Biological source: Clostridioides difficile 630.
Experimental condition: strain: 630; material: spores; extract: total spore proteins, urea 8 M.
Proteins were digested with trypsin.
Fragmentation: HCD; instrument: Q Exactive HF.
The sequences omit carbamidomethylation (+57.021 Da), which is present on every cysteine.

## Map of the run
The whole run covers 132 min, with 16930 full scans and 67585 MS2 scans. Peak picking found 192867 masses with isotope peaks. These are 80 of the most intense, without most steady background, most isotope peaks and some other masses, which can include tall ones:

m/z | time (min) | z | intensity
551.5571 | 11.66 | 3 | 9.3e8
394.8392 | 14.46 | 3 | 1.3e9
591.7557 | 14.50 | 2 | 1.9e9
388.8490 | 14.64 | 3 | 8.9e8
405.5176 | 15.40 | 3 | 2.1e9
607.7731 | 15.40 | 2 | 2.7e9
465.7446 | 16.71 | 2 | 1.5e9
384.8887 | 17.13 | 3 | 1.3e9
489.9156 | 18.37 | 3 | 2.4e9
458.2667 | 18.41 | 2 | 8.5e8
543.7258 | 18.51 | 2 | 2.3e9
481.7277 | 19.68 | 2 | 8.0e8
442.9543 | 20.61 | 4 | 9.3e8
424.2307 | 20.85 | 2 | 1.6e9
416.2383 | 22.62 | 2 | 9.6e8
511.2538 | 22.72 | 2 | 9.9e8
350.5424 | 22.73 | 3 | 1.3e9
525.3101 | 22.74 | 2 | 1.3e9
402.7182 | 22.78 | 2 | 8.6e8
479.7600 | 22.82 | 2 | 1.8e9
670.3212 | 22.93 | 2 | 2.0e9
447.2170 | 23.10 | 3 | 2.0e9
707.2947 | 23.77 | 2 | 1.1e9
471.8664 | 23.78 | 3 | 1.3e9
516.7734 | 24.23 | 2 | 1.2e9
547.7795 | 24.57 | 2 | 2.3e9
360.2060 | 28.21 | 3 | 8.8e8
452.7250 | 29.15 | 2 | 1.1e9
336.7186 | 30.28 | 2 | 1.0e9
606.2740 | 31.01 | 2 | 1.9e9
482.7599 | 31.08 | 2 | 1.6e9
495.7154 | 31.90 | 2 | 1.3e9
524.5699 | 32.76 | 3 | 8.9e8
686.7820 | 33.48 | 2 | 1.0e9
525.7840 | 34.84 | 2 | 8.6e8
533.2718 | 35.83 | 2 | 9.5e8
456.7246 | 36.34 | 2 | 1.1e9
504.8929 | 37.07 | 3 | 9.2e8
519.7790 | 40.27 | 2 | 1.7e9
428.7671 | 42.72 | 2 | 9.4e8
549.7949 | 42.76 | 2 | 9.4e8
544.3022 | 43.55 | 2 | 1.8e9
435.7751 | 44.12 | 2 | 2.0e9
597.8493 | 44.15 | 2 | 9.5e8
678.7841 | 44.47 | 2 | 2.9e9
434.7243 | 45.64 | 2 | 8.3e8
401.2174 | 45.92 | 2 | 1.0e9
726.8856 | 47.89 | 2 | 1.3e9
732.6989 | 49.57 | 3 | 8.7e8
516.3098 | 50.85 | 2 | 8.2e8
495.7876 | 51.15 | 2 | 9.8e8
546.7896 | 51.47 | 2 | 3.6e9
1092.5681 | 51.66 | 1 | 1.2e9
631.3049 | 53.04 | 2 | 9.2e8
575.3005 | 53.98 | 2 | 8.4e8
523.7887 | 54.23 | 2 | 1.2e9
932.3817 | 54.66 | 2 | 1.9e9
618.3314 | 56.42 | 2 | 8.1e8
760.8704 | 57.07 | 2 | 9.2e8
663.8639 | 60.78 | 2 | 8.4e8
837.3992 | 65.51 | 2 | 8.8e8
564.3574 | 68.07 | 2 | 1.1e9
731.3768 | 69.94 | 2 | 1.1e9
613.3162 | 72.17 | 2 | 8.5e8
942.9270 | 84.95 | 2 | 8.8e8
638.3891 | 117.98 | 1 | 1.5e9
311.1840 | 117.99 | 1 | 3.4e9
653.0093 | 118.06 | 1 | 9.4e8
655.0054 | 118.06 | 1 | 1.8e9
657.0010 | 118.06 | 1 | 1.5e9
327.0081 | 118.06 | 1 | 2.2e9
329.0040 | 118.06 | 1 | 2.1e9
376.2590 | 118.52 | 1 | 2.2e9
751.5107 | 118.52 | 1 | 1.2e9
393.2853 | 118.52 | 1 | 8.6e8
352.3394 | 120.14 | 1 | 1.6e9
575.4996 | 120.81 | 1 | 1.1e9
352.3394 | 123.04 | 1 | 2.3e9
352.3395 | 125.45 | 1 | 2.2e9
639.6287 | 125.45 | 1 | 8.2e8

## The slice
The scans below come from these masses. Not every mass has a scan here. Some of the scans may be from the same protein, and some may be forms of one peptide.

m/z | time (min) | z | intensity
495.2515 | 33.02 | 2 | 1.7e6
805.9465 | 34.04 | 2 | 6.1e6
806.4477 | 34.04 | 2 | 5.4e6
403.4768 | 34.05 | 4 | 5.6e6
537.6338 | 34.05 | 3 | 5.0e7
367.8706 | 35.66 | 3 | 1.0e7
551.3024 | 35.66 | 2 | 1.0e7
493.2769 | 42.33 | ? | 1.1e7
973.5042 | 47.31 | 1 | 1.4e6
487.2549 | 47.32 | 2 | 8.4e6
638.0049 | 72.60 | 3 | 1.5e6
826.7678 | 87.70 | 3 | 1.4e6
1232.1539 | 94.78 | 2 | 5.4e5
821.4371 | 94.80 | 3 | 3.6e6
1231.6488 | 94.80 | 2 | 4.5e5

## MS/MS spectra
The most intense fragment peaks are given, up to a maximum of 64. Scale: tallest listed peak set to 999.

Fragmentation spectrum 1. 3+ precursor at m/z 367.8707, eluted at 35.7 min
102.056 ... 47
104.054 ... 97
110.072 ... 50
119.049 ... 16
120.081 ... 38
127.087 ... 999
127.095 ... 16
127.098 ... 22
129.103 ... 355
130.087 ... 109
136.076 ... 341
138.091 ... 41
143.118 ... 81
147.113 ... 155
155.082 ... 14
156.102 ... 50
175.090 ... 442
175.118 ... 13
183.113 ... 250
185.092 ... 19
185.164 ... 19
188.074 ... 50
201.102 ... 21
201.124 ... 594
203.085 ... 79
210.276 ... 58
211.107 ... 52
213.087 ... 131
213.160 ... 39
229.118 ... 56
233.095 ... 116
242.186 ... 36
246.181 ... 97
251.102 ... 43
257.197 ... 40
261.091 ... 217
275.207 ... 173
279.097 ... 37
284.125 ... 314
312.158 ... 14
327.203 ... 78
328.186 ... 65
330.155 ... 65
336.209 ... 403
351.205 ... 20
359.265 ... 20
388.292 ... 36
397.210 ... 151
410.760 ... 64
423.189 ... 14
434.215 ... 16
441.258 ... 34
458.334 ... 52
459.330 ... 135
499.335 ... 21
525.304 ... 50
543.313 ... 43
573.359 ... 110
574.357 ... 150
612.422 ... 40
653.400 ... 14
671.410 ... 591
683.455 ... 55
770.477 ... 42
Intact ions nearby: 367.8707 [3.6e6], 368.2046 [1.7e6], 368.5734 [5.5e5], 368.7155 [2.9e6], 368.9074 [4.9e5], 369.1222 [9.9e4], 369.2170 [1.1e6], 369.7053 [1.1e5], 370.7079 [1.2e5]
Likeliest peptide: AMEVPDAIKK 99%
From: Small ribosomal subunit protein uS5 (rpsE, Q18CH3)
Peak labels: 671.410 (y6), 175.090 (a2), 336.209 (y6²⁺), 129.103 (y1-H2O), 284.125 (internal PDA), 275.207 (y2), 147.113 (y1), 397.210 (internal PDAI), 574.357 (y5), 459.330 (y4), 130.087 (y1-NH3), 104.054 (Imm-M), 203.085 (b2), 327.203 (y6-H2O²⁺), 525.304 (internal PDAIK), 102.056 (Imm-E), 770.477 (y7), 257.197 (y2-H2O), 388.292 (y3), 441.258 (y8-H2O²⁺), 312.158 (internal VPD), 653.400 (y6-H2O)

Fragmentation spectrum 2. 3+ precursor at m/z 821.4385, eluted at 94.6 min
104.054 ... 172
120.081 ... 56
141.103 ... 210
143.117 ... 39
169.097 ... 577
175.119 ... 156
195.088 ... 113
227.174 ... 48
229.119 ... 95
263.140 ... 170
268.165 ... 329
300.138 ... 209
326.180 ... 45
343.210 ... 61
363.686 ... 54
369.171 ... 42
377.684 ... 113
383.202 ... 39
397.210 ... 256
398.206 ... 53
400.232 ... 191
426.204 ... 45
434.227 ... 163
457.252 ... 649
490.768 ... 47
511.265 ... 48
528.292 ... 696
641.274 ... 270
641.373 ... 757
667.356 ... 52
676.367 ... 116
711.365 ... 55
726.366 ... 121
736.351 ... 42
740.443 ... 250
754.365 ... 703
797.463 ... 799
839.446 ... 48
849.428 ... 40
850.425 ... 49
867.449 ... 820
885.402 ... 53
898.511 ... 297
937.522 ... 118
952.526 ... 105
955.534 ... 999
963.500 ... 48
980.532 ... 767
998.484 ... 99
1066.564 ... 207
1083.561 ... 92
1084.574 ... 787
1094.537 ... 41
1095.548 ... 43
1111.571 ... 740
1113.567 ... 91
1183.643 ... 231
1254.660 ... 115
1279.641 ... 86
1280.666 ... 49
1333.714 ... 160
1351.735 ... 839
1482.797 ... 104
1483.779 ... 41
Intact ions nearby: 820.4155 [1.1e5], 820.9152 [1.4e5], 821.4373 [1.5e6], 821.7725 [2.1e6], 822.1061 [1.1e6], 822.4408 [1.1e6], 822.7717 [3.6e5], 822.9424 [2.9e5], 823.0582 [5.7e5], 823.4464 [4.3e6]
Likeliest peptide: GHFGAGNILIMPAVEGTGVIAGGPAR 99%
From: Small ribosomal subunit protein uS5 (rpsE, Q18CH3)
Peak labels: 955.534 (y11), 1351.735 (y15), 867.449 (b9), 797.463 (y9), 1084.574 (y12), 980.532 (b10), 641.373 (y7), 1111.571 (b11), 754.365 (b8), 528.292 (y6), 457.252 (y5), 169.097 (internal PA), 268.165 (internal PAV), 898.511 (y10), 641.274 (b7), 397.210 (internal PAVE), 740.443 (y8), 1183.643 (y13), 141.103 (internal PA-CO), 300.138 (internal MPA), 1066.564 (y12-H2O), 400.232 (y4), 104.054 (Imm-M), 434.227 (b9²⁺), 1333.714 (y15-H2O), 175.119 (y1), 726.366 (a8), 937.522 (y11-H2O), 676.367 (y15²⁺), 195.088 (b2), 377.684 (b8²⁺), 229.119 (internal VE), 343.210 (y3), 120.081 (Imm-F), 850.425 (b9-NH3), 511.265 (y6-NH3), 963.500 (b10-NH3), 227.174 (internal IL), 490.768 (b10²⁺), 326.180 (y3-NH3), 1095.548 (b11-NH3 isotope), 369.171 (b8-NH3²⁺), 736.351 (b8-H2O), 1094.537 (b11-NH3), 383.202 (y4-NH3)

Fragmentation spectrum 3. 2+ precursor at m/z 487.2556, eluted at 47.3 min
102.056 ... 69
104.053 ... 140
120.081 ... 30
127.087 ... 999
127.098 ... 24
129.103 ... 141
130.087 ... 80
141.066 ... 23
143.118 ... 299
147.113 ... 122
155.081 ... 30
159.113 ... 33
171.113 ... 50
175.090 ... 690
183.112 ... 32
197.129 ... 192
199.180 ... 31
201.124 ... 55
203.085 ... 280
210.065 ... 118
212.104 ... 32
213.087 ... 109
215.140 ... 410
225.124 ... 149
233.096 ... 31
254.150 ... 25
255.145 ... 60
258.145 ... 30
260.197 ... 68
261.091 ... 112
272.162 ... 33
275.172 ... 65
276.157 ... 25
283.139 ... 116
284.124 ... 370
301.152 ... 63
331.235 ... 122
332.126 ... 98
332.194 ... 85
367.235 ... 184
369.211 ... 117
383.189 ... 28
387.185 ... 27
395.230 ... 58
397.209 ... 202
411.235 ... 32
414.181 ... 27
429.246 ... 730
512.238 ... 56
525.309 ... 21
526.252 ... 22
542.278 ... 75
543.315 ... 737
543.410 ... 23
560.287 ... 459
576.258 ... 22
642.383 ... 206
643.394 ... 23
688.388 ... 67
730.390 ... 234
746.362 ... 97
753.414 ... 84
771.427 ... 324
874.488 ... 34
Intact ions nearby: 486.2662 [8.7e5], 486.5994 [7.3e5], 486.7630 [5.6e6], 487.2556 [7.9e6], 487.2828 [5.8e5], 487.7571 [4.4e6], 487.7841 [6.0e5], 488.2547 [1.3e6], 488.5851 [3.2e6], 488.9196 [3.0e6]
Relative to scan 1, the neutral mass is about 128.09 Da lighter. Shared peaks include scan 1's b2 and y1. Moved by the same mass, divided by the ion's charge: that scan's y3 to 260.197 (y2 here), y4 to 331.235 (y3 here), y6 to 543.315 (y5 here), y6²⁺ to 272.162 (y5²⁺ here), y7 to 642.383 (y6 here).
Likeliest peptide: AMEVPDAIK 99%
From: Small ribosomal subunit protein uS5 (rpsE, Q18CH3)
Peak labels: 543.315 (y5), 175.090 (a2), 284.124 (internal PDA), 771.427 (y7), 203.085 (b2), 642.383 (y6), 397.209 (internal PDAI), 129.103 (y1-H2O), 104.053 (Imm-M), 331.235 (y3), 147.113 (y1), 332.126 (b3), 753.414 (y7-H2O), 130.087 (y1-NH3), 102.056 (Imm-E), 260.197 (y2), 272.162 (y5²⁺), 525.309 (y5-H2O)
Likely interfering peptide: ELGIMPGGAK/2 at m/z 486.76, with 275.172 (y3), 332.194 (y4), 429.246 (y5), 560.287 (y6), 730.390 (y8)

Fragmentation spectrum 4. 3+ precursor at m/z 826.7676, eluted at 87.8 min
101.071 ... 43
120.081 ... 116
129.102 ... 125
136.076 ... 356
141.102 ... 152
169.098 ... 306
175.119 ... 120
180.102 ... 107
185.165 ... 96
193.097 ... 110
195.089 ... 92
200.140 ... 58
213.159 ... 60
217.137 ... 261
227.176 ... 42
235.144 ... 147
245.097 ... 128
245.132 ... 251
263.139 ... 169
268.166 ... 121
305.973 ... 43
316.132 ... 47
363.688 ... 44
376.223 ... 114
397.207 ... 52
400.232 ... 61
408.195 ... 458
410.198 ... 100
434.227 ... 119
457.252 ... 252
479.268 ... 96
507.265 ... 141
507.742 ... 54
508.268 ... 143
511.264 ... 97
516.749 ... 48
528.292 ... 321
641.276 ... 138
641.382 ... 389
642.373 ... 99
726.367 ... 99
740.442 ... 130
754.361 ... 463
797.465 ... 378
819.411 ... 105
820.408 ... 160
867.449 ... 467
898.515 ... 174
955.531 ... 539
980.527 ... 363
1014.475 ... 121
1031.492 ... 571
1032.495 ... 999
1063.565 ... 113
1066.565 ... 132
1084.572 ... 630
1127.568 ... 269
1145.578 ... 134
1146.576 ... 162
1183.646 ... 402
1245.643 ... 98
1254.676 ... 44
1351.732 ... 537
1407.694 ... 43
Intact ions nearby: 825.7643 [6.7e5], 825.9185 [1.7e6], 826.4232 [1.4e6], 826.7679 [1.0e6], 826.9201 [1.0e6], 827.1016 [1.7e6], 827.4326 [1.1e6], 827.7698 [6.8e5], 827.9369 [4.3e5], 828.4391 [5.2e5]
Relative to scan 2, this peptide measures about 15.99 Da heavier. The peaks in common include scan 2's y7, y8, y9, y10, y11, y12, y13 and y15. Moved by the same mass: scan 2's b11 to 1127.568.
Likeliest peptide: GHFGAGNILIM[+15.9949]PAVEGTGVIAGGPAR 99%
From: Small ribosomal subunit protein uS5 (rpsE, Q18CH3)
Peak labels: 1084.572 (y12), 955.531 (y11), 1351.732 (y15), 867.449 (b9), 754.361 (b8), 1183.646 (y13), 641.382 (y7), 797.465 (y9), 980.527 (b10), 528.292 (y6), 169.098 (internal PA), 1127.568 (b11), 457.252 (y5), 898.515 (y10), 141.102 (internal PA-CO), 641.276 (b7), 1066.565 (y12-H2O), 740.442 (y8), 245.097 (internal M[+15.9949]P), 268.166 (internal PAV), 175.119 (y1), 434.227 (b9²⁺), 120.081 (Imm-F), 1063.565 (b11-CH4SO), 726.367 (a8), 511.264 (y6-NH3), 185.165 (internal VI-CO), 195.089 (b2), 400.232 (y4), 213.159 (internal VI), 397.207 (internal PAVE), 316.132 (internal M[+15.9949]PA), 1254.676 (y14), 227.176 (internal IL)

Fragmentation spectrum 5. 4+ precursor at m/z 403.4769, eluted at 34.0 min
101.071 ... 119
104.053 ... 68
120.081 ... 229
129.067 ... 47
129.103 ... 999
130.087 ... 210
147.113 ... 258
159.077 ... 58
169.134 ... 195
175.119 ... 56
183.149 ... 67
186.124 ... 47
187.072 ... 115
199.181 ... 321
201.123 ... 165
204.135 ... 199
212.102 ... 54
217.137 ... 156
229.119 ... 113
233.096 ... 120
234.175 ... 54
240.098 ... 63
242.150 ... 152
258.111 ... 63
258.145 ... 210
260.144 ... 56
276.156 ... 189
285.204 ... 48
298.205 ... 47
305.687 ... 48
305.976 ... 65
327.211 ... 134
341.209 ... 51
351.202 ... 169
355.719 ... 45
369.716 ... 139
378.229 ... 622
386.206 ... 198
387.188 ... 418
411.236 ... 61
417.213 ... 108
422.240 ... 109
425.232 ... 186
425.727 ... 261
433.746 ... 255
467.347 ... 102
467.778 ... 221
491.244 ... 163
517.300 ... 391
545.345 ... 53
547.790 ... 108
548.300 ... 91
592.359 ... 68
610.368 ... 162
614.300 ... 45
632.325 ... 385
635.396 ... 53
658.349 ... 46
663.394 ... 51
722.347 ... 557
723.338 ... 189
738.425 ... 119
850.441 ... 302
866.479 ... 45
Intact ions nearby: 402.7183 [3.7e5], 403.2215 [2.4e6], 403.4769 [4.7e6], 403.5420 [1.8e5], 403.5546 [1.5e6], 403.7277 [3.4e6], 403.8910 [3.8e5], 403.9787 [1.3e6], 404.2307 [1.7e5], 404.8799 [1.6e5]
Likeliest peptide: RKPIDAGQLDLQEK 99%
From: Small ribosomal subunit protein uS5 (rpsE, Q18CH3)
Peak labels: 129.103 (y1-H2O), 387.188 (y3-NH3), 517.300 (y4), 632.325 (y5), 147.113 (y1), 433.746 (b8²⁺), 130.087 (y1-NH3), 258.145 (y2-H2O), 386.206 (y3-H2O), 276.156 (y2), 425.232 (b8-NH3²⁺), 610.368 (b5), 369.716 (b7²⁺), 101.071 (Imm-Q), 738.425 (b7), 592.359 (b5-H2O), 341.209 (b6²⁺), 663.394 (b6-H2O), 285.204 (b2), 305.687 (b5²⁺), 866.479 (b8)

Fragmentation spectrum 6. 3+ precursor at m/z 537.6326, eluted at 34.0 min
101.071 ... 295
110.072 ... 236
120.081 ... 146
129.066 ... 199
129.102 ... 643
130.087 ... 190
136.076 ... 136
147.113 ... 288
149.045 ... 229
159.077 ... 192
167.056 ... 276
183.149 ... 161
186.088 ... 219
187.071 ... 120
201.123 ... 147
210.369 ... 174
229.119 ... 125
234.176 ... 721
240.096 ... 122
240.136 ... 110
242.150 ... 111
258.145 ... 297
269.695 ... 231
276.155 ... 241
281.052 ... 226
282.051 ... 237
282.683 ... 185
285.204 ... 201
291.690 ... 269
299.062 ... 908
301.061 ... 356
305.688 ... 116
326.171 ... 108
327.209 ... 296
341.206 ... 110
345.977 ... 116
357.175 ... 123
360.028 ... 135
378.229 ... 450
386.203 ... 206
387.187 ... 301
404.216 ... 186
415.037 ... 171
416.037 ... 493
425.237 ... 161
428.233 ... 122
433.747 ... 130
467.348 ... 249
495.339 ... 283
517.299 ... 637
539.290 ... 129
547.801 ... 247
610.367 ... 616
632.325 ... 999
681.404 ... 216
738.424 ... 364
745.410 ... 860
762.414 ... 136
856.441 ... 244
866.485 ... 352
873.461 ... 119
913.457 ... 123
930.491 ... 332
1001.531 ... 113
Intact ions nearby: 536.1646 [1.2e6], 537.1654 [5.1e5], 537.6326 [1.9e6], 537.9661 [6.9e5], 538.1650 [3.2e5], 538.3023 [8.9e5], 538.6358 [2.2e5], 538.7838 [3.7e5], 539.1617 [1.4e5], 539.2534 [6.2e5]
The same neutral mass as scan 5, at another charge and at about the same time. Shared peaks include scan 5's b6²⁺, b7, b8, b8²⁺, y1, y2, y4 and y5.
Likeliest peptide: RKPIDAGQLDLQEK 99%
From: Small ribosomal subunit protein uS5 (rpsE, Q18CH3)
Peak labels: 632.325 (y5), 745.410 (y6), 129.102 (y1-H2O), 517.299 (y4), 610.367 (b5), 738.424 (b7), 866.485 (b8), 930.491 (y8), 387.187 (y3-NH3), 258.145 (y2-H2O), 101.071 (Imm-Q), 147.113 (y1), 495.339 (b4), 467.348 (a4), 547.801 (b10²⁺), 856.441 (y7-NH3), 276.155 (y2), 186.088 (internal GQ), 681.404 (b6), 386.203 (y3-H2O), 285.204 (b2), 129.066 (internal AG), 159.077 (internal DA-CO), 130.087 (y1-NH3), 404.216 (y3), 425.237 (b8-NH3²⁺), 201.123 (internal ID-CO), 433.747 (b8²⁺), 539.290 (b10-NH3²⁺), 229.119 (internal ID), 357.175 (internal QLD), 913.457 (y8-NH3), 428.233 (y7-H2O²⁺), 187.071 (internal DA), 873.461 (y7), 305.688 (b5²⁺), 1001.531 (y9), 242.150 (internal QL), 341.206 (b6²⁺), 326.171 (internal PID)

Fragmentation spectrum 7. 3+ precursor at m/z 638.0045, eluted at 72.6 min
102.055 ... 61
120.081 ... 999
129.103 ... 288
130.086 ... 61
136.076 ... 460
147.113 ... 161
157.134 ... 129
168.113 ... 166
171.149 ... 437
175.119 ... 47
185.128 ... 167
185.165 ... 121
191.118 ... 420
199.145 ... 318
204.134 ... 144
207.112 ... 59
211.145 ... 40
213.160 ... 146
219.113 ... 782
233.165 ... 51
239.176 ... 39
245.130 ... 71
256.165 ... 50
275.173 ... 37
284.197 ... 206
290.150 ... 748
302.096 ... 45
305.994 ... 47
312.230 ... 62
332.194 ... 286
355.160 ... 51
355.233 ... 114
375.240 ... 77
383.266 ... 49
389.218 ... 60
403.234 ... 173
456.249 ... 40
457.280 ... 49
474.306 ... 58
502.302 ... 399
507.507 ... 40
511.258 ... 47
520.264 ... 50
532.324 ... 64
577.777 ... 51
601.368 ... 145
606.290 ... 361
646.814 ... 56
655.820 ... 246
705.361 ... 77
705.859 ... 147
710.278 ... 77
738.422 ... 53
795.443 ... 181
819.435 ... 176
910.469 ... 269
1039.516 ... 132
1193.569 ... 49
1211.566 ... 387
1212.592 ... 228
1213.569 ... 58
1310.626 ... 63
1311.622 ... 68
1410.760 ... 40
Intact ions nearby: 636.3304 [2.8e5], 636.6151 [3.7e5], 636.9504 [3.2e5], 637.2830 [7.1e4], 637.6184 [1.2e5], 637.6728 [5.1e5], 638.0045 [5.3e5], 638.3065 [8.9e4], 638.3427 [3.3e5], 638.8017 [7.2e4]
Likeliest peptide: FAALVVVGDEN[+0.9840]GHVGIGAGK as its M+1 isotope 90%
From: Small ribosomal subunit protein uS5 (rpsE, Q18CH3)
Peak labels: 120.081 (Imm-F), 219.113 (b2), 290.150 (b3), 171.149 (internal VV-CO), 191.118 (a2), 502.302 (b5), 1211.566 (y13), 606.290 (y13²⁺), 199.145 (internal VV), 129.103 (y1-H2O), 332.194 (y4), 910.469 (y10), 655.820 (b13²⁺), 284.197 (internal ALV), 795.443 (y9), 403.234 (b4), 185.128 (internal AL), 147.113 (y1), 705.859 (b14²⁺ isotope), 213.160 (internal LV), 601.368 (b6), 204.134 (y2), 1039.516 (y11), 157.134 (internal AL-CO), 185.165 (internal LV-CO), 355.233 (internal AALV), 375.240 (a4), 705.361 (b14²⁺), 1311.622 (b13 isotope), 1310.626 (b13), 312.230 (internal LVV), 130.086 (y1-NH3), 102.055 (Imm-E), 474.306 (a5), 646.814 (b13-H2O²⁺), 738.422 (y8), 577.777 (y12²⁺), 256.165 (internal AAL), 520.264 (y11²⁺), 1193.569 (y13-H2O), 383.266 (internal ALVV), 511.258 (y11-H2O²⁺), 302.096 (internal GDE), 275.173 (y3)

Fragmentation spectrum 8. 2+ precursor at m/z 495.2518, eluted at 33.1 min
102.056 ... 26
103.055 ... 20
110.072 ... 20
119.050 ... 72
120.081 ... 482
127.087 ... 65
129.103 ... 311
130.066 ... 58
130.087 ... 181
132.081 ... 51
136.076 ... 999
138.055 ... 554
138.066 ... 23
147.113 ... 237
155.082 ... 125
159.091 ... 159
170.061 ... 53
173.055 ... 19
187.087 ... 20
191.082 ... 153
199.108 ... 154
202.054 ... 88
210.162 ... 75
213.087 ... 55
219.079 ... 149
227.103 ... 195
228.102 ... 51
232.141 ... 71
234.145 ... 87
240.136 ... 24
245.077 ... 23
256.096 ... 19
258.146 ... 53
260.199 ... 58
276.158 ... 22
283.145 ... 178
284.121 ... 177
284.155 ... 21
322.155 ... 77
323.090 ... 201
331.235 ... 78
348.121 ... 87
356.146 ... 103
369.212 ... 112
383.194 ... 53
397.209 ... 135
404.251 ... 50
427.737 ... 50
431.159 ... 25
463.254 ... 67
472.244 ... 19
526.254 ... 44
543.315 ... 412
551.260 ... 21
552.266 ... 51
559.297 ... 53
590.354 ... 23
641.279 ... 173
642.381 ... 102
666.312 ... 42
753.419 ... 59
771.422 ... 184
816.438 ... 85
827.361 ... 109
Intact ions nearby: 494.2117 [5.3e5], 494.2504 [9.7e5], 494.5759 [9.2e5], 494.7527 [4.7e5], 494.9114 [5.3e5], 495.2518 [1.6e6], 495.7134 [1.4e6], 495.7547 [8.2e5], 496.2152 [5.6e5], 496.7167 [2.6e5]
Against scan 3, the neutral mass is about 15.99 Da heavier. Shared peaks include that scan's y1, y2, y3, y5, y6 and y7. Moved by the same mass: scan 3's b2 to 219.079, b3 to 348.121.
Likeliest peptide: AM[+15.9949]EVPDAIK 99%
From: Small ribosomal subunit protein uS5 (rpsE, Q18CH3)
Peak labels: 543.315 (y5), 129.103 (y1-H2O), 147.113 (y1), 771.422 (y7), 130.087 (y1-NH3), 284.121 (b3-CH4SO), 191.082 (a2), 219.079 (b2), 155.082 (b2-CH4SO), 642.381 (y6), 348.121 (b3), 331.235 (y3), 463.254 (precursor-CH4SO²⁺), 753.419 (y7-H2O), 260.199 (y2), 383.194 (b4-CH4SO), 666.312 (b7-CH4SO), 102.056 (Imm-E)
Likely interfering peptide: YWDEYSK/2 at m/z 495.71, with 234.145 (y2), 397.209 (y3), 526.254 (y4), 641.279 (y5), 827.361 (y6)

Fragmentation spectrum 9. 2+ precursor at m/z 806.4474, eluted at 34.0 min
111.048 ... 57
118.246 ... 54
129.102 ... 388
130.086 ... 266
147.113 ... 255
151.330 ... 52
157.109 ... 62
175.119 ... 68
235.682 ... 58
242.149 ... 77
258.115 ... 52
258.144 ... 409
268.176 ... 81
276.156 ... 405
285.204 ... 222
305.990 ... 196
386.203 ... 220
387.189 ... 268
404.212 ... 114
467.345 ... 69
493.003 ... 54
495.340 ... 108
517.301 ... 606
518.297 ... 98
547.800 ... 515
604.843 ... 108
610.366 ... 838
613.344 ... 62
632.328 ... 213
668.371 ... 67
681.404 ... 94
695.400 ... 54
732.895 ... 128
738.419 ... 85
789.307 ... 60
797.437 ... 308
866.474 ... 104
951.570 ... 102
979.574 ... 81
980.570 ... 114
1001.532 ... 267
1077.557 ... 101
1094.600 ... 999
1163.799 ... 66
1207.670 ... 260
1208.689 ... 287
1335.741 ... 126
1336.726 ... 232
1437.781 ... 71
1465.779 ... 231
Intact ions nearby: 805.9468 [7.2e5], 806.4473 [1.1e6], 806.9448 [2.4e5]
Likeliest peptide: RKPIDAGQLDLQEK as its M+1 isotope 99%
From: Small ribosomal subunit protein uS5 (rpsE, Q18CH3)
Peak labels: 1094.600 (b10), 610.366 (b5), 517.301 (y4), 547.800 (b10²⁺), 258.144 (y2-H2O), 276.156 (y2), 129.102 (y1-H2O), 797.437 (precursor-NH3²⁺), 387.189 (y3-NH3), 1001.532 (y9), 130.086 (y1-NH3), 1207.670 (b11), 147.113 (y1), 285.204 (b2), 386.203 (y3-H2O), 632.328 (y5), 732.895 (b13²⁺), 1335.741 (b12), 404.212 (y3), 980.570 (b9 isotope), 495.340 (b4), 866.474 (b8), 951.570 (a9), 1077.557 (b10-NH3), 681.404 (b6), 738.419 (b7), 268.176 (b2-NH3), 979.574 (b9), 242.149 (internal QL), 1437.781 (y13-NH3), 467.345 (a4), 668.371 (b12²⁺)

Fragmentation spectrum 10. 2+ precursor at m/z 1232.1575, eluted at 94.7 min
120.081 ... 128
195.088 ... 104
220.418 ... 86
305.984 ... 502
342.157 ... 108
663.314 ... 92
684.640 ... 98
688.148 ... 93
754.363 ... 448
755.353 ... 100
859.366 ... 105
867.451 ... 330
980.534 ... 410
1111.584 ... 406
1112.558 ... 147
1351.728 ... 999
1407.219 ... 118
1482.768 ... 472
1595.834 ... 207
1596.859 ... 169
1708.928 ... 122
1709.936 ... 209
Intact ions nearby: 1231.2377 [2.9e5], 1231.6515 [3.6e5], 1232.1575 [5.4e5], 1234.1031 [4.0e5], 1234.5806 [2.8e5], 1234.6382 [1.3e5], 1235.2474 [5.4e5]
Likeliest peptide: GHFGAGNILIMPAVEGTGVIAGGPAR as its M+1 isotope 60%; else something unlisted 40%
From: Small ribosomal subunit protein uS5 (rpsE, Q18CH3), if the peptide is right
Peak labels: 1351.728 (y15), 1482.768 (y16), 754.363 (b8), 980.534 (b10), 1111.584 (b11), 867.451 (b9), 1709.936 (y18 isotope), 1595.834 (y17), 120.081 (Imm-F), 1708.928 (y18), 342.157 (b3), 195.088 (b2)

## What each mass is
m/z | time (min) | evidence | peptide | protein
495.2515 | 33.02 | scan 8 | AM[+15.9949]EVPDAIK | rpsE
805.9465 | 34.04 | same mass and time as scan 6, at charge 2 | RKPIDAGQLDLQEK | rpsE
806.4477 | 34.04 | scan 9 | RKPIDAGQLDLQEK as its M+1 isotope | rpsE
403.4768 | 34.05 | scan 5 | RKPIDAGQLDLQEK | rpsE
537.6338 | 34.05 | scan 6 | RKPIDAGQLDLQEK | rpsE
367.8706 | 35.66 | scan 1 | AMEVPDAIKK | rpsE
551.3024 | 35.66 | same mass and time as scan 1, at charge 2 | AMEVPDAIKK | rpsE
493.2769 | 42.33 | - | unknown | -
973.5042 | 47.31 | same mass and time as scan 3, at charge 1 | AMEVPDAIK | rpsE
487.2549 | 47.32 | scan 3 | AMEVPDAIK | rpsE
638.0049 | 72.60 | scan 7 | FAALVVVGDEN[+0.9840]GHVGIGAGK as its M+1 isotope | rpsE
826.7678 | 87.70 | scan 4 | GHFGAGNILIM[+15.9949]PAVEGTGVIAGGPAR | rpsE
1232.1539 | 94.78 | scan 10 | GHFGAGNILIMPAVEGTGVIAGGPAR as its M+1 isotope (uncertain) | rpsE, if the peptide is right
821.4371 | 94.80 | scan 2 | GHFGAGNILIMPAVEGTGVIAGGPAR | rpsE
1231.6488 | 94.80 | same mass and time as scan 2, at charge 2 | GHFGAGNILIMPAVEGTGVIAGGPAR | rpsE

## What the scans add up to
- Scans 1, 2, 3, 4, 5, 6, 7, 8 and 9: 5 peptides of Small ribosomal subunit protein uS5 (rpsE, Q18CH3). These scans cover residues 4-17, 36-65 and 90-115 of its 169 residues. Scan 10 may belong here too.